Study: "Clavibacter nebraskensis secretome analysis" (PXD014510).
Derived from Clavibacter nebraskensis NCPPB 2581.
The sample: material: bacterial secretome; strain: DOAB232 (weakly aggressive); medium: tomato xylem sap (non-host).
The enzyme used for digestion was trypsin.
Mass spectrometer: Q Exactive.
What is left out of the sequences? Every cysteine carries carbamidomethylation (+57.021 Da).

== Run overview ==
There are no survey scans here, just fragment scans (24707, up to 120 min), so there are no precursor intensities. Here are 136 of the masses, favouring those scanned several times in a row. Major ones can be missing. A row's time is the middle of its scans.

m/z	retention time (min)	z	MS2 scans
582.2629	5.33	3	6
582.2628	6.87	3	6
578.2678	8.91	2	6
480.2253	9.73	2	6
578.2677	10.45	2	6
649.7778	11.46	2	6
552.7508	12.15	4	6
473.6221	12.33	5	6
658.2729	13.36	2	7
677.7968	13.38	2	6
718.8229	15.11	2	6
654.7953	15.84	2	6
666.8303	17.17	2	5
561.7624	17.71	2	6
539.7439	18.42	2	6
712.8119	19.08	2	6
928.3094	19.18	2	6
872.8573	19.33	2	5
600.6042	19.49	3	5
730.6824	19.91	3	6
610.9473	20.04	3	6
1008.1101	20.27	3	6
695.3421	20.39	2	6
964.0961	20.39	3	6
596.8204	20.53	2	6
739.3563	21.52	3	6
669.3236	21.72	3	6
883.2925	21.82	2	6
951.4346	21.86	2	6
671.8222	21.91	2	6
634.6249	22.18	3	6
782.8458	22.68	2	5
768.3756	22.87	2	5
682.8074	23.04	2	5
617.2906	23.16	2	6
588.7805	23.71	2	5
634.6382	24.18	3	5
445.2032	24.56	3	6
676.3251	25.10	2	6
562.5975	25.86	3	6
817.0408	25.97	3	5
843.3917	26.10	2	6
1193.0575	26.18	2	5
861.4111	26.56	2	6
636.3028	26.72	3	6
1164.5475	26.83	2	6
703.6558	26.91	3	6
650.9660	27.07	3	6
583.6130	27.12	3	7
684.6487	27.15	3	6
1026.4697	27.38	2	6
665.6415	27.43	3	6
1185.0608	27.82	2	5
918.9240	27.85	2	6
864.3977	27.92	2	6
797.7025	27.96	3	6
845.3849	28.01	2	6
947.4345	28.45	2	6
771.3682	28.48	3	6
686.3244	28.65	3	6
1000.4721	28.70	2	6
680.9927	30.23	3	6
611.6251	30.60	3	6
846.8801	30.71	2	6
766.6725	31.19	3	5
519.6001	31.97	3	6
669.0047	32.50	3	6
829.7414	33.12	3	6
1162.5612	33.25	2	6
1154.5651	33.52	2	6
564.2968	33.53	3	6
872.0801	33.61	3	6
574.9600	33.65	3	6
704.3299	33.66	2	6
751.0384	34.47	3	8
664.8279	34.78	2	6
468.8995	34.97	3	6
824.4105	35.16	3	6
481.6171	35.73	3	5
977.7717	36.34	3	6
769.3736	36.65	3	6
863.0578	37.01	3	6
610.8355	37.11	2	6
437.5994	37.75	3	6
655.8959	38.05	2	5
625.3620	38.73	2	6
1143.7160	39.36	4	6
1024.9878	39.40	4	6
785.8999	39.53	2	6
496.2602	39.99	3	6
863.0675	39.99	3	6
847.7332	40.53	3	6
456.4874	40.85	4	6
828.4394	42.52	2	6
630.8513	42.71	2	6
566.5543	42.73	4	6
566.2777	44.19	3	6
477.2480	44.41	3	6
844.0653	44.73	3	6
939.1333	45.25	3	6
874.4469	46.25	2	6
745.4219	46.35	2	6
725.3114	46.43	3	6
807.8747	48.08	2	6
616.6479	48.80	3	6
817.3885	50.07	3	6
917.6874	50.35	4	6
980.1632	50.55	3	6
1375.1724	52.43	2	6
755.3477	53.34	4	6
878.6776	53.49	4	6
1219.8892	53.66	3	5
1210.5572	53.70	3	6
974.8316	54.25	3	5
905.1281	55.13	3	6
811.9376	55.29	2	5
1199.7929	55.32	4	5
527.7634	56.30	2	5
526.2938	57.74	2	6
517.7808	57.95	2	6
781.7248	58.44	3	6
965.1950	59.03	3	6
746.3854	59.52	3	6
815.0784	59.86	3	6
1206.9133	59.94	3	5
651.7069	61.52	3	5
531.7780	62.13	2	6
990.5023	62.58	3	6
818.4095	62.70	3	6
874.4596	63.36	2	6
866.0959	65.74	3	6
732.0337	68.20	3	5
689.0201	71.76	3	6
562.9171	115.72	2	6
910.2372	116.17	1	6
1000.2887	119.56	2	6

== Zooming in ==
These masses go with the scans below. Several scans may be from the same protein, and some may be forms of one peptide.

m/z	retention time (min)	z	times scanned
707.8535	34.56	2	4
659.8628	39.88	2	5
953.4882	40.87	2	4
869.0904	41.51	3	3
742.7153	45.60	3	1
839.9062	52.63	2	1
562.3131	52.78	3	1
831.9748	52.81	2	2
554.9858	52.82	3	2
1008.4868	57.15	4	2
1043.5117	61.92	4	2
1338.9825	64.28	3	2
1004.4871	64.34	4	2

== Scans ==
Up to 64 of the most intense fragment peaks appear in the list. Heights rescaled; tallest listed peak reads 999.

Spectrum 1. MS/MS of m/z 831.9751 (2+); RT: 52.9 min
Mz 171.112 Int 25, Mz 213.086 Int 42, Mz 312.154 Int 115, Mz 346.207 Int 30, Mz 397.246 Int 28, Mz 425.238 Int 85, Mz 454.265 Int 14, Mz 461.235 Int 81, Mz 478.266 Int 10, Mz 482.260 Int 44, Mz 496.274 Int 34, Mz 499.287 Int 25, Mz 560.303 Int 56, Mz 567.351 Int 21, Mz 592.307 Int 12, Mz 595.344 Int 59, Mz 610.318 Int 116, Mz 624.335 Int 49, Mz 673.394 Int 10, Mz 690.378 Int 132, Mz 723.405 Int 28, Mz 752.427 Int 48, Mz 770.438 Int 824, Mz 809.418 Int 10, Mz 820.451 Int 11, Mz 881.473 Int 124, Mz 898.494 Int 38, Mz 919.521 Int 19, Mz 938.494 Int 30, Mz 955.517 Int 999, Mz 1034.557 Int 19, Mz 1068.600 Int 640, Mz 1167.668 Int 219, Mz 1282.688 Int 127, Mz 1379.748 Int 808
Rank 1: VALPDVLGQPLVDAQK, probability 99%
Labelled peaks: 171.11 -> b2; 213.09 -> int(PD); 312.15 -> int(PDV); 346.21 -> y3; 425.24 -> int(LPDV); 461.24 -> y4; 478.27 -> y9²⁺; 482.26 -> int(PDVLG); 496.27 -> b5; 560.30 -> y5; 567.35 -> a6; 595.34 -> b6; 610.32 -> int(PDVLGQ); 624.34 -> int(PLVDAQ); 690.38 -> y13²⁺; 752.43 -> y7-H2O; 770.44 -> y7; 881.47 -> y8-NH3; 898.49 -> y8; 938.49 -> y9-NH3; 955.52 -> y9; 1068.60 -> y10; 1167.67 -> y11; 1282.69 -> y12; 1379.75 -> y13

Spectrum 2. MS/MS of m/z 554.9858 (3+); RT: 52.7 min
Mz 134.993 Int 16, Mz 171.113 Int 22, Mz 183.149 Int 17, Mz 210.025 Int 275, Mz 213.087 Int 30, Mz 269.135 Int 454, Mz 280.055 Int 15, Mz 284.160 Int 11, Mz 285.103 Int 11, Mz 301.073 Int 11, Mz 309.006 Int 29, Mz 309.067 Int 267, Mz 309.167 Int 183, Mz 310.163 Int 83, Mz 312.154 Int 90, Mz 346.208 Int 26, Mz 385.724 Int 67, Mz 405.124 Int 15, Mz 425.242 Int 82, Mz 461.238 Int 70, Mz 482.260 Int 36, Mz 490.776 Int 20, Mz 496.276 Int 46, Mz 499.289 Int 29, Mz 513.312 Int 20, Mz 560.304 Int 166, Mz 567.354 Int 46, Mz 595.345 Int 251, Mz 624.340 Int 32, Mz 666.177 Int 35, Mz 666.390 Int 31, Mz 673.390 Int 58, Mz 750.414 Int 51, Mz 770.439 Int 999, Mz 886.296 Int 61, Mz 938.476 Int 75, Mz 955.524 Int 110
The same neutral mass as scan 1, at another charge and at about the same time. The peaks in common include that scan's b2, b5, b6, y3, y4, y5, y7 and y9.
Rank 1: VALPDVLGQPLVDAQK, probability 99%
Labelled peaks: 171.11 -> b2; 213.09 -> int(PD); 312.15 -> int(PDV); 346.21 -> y3; 385.72 -> y7²⁺; 425.24 -> int(LPDV); 461.24 -> y4; 482.26 -> int(PDVLG); 496.28 -> b5; 560.30 -> y5; 567.35 -> a6; 595.35 -> b6; 673.39 -> y6; 770.44 -> y7; 955.52 -> y9

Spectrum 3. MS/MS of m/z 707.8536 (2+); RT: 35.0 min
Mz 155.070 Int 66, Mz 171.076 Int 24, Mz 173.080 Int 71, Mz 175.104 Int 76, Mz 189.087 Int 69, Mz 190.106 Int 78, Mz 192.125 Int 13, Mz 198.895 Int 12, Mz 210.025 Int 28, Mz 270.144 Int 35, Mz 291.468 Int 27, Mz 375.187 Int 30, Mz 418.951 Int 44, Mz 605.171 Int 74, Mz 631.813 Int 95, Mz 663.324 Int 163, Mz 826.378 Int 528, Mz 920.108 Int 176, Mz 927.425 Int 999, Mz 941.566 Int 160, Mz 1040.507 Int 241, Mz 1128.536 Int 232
Rank 1: STVSLTYCTGAVR, probability 90%
Labelled peaks: 171.08 -> b2-H2O; 189.09 -> b2; 270.14 -> b3-H2O; 375.19 -> b4; 663.32 -> y6; 826.38 -> y7; 927.43 -> y8; 1040.51 -> y9

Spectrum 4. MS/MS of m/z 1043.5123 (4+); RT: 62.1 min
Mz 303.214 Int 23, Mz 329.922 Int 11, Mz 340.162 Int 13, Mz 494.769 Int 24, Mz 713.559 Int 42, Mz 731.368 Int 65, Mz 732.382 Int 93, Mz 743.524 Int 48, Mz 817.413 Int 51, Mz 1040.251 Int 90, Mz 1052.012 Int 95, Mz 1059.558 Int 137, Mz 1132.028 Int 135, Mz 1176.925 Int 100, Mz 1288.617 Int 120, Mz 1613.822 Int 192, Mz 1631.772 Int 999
Rank 1: FAPSLEGVAPVHIYEAMVTGPQNMPVFNDTNISPEDKR, probability 60%
Labelled peaks: 303.21 -> y2; 340.16 -> int(PQN); 731.37 -> y6; 732.38 -> b14-H2O²⁺; 1059.56 -> y9; 1288.62 -> y11

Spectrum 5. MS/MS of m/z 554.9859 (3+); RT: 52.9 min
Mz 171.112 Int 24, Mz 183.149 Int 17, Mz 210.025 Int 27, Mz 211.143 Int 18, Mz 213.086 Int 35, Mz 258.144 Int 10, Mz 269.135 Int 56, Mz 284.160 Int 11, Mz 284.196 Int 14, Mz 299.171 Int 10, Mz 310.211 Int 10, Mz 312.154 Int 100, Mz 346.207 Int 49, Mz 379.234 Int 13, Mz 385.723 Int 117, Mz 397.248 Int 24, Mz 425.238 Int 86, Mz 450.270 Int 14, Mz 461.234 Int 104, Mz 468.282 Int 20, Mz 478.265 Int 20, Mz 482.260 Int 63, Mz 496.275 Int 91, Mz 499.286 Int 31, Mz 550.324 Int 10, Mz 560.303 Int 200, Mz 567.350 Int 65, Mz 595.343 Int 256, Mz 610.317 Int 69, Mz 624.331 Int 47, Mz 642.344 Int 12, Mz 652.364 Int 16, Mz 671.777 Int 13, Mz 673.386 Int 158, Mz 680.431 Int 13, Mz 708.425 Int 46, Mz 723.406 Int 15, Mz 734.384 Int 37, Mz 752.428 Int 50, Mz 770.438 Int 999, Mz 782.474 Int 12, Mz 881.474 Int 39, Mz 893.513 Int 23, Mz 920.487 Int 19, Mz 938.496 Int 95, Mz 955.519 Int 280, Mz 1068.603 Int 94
Same neutral mass as scan 1, in a different charge state and at about the same time. Recurring here: that scan's b6, y3, y4, y5, y7, y9, y9²⁺ and y10.
Rank 1: VALPDVLGQPLVDAQK, probability 99%
Labelled peaks: 171.11 -> b2; 183.15 -> int(LP-CO); 211.14 -> int(LP); 213.09 -> int(PD); 258.14 -> y2-NH3; 284.20 -> b3; 299.17 -> int(LGQ); 310.21 -> int(PLV); 312.15 -> int(PDV); 346.21 -> y3; 385.72 -> y7²⁺; 425.24 -> int(LPDV); 461.23 -> y4; 468.28 -> a5; 478.27 -> y9²⁺; 482.26 -> int(PDVLG); 496.28 -> b5; 560.30 -> y5; 567.35 -> a6; 595.34 -> b6; 610.32 -> int(PDVLGQ); 624.33 -> int(PLVDAQ); 673.39 -> y6; 680.43 -> a7; 708.43 -> b7; 752.43 -> y7-H2O; 770.44 -> y7; 881.47 -> y8-NH3; 893.51 -> b9; 938.50 -> y9-NH3; 955.52 -> y9; 1068.60 -> y10

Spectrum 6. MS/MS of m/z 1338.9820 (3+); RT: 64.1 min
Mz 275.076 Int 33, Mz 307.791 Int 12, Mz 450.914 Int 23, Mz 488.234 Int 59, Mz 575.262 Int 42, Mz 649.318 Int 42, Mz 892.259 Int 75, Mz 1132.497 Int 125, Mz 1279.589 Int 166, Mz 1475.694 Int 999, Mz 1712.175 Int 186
Rank 1: FAPSLEGVAPVHIYEAMVTGPQNMPVFNDTNISPEDK, probability 60%
Labelled peaks: 488.23 -> y4; 575.26 -> y5; 1132.50 -> y10; 1279.59 -> y11; 1475.69 -> y13

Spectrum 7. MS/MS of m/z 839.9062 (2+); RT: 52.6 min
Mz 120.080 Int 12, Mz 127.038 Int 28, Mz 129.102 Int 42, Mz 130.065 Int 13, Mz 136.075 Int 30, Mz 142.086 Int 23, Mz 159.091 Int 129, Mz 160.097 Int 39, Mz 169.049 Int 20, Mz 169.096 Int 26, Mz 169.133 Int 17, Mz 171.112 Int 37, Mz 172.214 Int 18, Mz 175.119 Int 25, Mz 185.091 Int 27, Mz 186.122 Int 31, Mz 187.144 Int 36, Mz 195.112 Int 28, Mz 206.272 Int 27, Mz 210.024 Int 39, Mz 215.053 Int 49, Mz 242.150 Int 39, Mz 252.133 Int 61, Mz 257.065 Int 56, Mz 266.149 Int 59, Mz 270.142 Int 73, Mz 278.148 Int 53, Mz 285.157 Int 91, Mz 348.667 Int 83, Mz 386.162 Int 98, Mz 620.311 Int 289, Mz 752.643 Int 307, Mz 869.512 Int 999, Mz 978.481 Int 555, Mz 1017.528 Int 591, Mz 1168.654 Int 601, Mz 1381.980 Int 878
Rank 1: no reliable match

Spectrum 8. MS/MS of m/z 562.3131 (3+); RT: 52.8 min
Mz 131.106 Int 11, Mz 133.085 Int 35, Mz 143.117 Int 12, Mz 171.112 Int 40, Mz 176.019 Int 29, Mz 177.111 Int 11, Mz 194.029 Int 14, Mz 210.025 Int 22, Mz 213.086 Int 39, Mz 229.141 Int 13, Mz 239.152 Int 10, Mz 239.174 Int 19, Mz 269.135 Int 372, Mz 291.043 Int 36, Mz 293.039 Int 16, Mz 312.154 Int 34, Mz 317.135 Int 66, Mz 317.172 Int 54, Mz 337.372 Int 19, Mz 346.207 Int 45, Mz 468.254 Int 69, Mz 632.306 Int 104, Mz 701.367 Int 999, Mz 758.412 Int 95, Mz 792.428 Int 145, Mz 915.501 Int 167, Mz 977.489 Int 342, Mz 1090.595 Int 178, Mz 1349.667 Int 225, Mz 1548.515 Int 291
Rank 1: VALPDVLGQPLVDAQK with a sodium ion in place of a proton (+21.982 Da) (unlocalised), probability 40%
Labelled peaks: 143.12 -> a2; 171.11 -> b2; 213.09 -> int(PD); 312.15 -> int(PDV); 346.21 -> y3; 701.37 -> y13²⁺; 792.43 -> y7; 977.49 -> y9; 1090.60 -> y10

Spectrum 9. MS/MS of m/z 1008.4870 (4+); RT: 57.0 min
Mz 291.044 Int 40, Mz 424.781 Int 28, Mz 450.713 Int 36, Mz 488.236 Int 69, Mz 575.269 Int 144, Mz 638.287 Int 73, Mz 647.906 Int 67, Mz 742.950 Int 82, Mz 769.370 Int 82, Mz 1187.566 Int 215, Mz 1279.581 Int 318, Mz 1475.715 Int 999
Rank 1: FAPSLEGVAPVHIYEAM(+15.99)VTGPQNMPVFNDTNISPEDK, probability 35% / FAPSLEGVAPVHIYEAMVTGPQNM(+15.99)PVFNDTNISPEDK, probability 25%
Labelled peaks, taking the likeliest candidate: 488.24 -> y4; 575.27 -> y5; 1279.58 -> y11; 1475.72 -> y13

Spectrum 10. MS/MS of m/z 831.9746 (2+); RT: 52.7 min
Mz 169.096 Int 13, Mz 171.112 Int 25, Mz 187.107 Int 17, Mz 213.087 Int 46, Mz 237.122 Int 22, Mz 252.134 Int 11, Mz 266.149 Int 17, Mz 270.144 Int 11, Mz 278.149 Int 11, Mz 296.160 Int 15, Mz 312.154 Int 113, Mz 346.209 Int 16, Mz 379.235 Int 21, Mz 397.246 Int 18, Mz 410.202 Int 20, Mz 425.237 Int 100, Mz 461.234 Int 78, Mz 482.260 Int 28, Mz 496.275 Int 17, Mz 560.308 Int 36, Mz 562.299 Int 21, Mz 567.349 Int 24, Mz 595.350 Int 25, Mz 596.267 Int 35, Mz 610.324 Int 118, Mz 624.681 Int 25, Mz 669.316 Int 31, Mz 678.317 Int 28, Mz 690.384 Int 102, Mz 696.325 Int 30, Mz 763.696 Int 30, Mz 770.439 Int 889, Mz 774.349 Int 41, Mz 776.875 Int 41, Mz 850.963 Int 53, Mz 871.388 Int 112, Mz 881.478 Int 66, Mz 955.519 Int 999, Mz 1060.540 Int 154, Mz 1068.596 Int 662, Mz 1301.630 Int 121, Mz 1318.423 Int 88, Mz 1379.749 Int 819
Same neutral mass as scan 2, in a different charge state and at about the same time. Recurring here: scan 2's b2, b5, b6, y3, y4, y5, y7 and y9.
Rank 1: VALPDVLGQPLVDAQK, probability 99%
Labelled peaks: 171.11 -> b2; 213.09 -> int(PD); 312.15 -> int(PDV); 346.21 -> y3; 425.24 -> int(LPDV); 461.23 -> y4; 482.26 -> int(PDVLG); 496.28 -> b5; 560.31 -> y5; 567.35 -> a6; 595.35 -> b6; 690.38 -> y13²⁺; 770.44 -> y7; 881.48 -> y8-NH3; 955.52 -> y9; 1068.60 -> y10; 1379.75 -> y13

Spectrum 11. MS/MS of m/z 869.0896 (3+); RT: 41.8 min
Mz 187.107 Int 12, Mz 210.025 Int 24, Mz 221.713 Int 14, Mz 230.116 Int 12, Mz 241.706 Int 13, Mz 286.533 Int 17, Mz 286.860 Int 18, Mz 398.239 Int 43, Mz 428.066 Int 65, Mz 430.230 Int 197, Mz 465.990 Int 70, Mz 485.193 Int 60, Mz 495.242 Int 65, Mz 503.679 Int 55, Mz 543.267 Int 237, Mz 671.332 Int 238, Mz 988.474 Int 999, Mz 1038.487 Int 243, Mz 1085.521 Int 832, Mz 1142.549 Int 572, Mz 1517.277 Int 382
Rank 1: unidentified

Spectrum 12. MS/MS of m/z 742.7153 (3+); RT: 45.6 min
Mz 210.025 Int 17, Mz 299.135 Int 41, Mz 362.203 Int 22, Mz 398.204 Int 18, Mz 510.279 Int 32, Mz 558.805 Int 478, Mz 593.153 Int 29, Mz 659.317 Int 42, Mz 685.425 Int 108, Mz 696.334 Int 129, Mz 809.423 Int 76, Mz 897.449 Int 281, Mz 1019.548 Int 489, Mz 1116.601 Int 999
Rank 1: not identified

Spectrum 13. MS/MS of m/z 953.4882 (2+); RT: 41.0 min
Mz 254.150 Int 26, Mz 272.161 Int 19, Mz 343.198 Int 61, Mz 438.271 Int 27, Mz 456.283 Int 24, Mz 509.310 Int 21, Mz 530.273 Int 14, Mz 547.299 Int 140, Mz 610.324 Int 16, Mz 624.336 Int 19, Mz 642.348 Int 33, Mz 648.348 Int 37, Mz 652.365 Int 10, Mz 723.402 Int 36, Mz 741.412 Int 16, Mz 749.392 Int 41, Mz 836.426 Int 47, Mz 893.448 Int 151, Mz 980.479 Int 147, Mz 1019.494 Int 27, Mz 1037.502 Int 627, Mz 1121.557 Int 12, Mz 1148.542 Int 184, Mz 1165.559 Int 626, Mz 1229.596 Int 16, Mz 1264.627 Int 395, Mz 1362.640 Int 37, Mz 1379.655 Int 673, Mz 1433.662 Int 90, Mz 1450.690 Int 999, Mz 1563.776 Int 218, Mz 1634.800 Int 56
Rank 1: unknown

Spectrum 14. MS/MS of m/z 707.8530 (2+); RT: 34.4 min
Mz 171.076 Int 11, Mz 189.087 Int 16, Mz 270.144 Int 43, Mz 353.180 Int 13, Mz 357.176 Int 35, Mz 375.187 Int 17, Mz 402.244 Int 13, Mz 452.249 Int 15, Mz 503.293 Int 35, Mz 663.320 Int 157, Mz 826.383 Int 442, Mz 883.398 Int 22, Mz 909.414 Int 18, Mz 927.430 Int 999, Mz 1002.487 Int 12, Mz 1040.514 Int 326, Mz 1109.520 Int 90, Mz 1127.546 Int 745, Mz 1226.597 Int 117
The same precursor as scan 3. The peaks in common include scan 3's b2, b4, y6, y7, y8 and y9.
Rank 1: STVSLTYCTGAVR, probability 99%
Labelled peaks: 171.08 -> b2-H2O; 189.09 -> b2; 270.14 -> b3-H2O; 357.18 -> b4-H2O; 375.19 -> b4; 402.24 -> y4; 503.29 -> y5; 663.32 -> y6; 826.38 -> y7; 909.41 -> y8-H2O; 927.43 -> y8; 1040.51 -> y9; 1127.55 -> y10

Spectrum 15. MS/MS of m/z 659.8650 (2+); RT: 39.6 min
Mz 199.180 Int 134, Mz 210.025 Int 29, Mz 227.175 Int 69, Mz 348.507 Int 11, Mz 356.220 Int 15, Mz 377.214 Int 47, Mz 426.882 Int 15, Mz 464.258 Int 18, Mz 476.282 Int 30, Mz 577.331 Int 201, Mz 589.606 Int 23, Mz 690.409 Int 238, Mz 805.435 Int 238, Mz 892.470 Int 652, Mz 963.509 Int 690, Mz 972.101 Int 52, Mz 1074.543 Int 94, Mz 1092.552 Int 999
Rank 1: LLEASDLTVTTR, probability 99%
Labelled peaks: 199.18 -> a2; 227.18 -> b2; 356.22 -> b3; 377.21 -> y3; 476.28 -> y4; 577.33 -> y5; 690.41 -> y6; 805.44 -> y7; 892.47 -> y8; 963.51 -> y9; 1074.54 -> y10-H2O; 1092.55 -> y10

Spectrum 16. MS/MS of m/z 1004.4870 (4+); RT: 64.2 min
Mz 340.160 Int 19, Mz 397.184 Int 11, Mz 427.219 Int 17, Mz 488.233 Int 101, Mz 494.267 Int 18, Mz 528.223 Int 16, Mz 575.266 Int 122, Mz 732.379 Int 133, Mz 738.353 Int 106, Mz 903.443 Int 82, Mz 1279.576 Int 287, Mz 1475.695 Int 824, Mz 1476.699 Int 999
Rank 1: FAPSLEGVAPVHIYEAMVTGPQNMPVFNDTNISPEDK, probability 60%
Labelled peaks: 340.16 -> int(PQN); 397.18 -> int(GPQN); 427.22 -> int(PSLE); 488.23 -> y4; 575.27 -> y5; 732.38 -> b14-H2O²⁺; 738.35 -> y13²⁺; 903.44 -> y8; 1279.58 -> y11; 1475.70 -> y13; 1476.70 -> y13 iso1

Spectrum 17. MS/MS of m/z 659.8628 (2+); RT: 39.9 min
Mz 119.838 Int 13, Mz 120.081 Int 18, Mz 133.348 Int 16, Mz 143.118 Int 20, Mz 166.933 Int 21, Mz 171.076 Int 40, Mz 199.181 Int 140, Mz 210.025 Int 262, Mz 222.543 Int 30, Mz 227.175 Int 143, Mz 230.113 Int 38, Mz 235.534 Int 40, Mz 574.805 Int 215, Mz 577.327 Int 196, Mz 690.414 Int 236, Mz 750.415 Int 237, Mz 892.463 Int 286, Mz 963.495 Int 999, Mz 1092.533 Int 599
Same precursor as scan 15 and at about the same time. The peaks in common include that scan's b2, y5, y6, y8, y9 and y10.
Rank 1: LLEASDLTVTTR, probability 90%
Labelled peaks: 199.18 -> a2; 227.18 -> b2; 577.33 -> y5; 690.41 -> y6; 892.46 -> y8; 963.50 -> y9; 1092.53 -> y10

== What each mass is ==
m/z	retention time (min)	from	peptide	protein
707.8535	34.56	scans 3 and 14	STVSLTYCTGAVR	pknB
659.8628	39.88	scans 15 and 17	LLEASDLTVTTR	pknB
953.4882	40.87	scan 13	no label	-
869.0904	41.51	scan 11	no label	-
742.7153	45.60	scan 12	no label	-
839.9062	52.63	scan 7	no label	-
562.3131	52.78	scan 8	VALPDVLGQPLVDAQK, carrying a sodium ion in place of a proton (+21.982 Da) at an undetermined site (only a guess)	pknB, if the peptide is right
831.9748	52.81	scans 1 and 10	VALPDVLGQPLVDAQK	pknB
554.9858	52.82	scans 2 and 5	VALPDVLGQPLVDAQK	pknB
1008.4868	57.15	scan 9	FAPSLEGVAPVHIYEAM(+15.99)VTGPQNMPVFNDTNISPEDK (only a guess)	qcrC, if the peptide is right
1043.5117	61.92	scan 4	FAPSLEGVAPVHIYEAMVTGPQNMPVFNDTNISPEDKR (uncertain)	qcrC, if the peptide is right
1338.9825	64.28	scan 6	FAPSLEGVAPVHIYEAMVTGPQNMPVFNDTNISPEDK (uncertain)	qcrC, if the peptide is right
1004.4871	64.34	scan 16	FAPSLEGVAPVHIYEAMVTGPQNMPVFNDTNISPEDK (uncertain)	qcrC, if the peptide is right

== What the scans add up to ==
- Scans 1, 2, 3, 5, 10, 14, 15 and 17: 3 peptides of non-specific serine/threonine protein kinase (pknB, A0AAI8ZFJ2). These scans cover residues 499-526 and 553-565 of its 580 residues. Scan 8 may belong here too.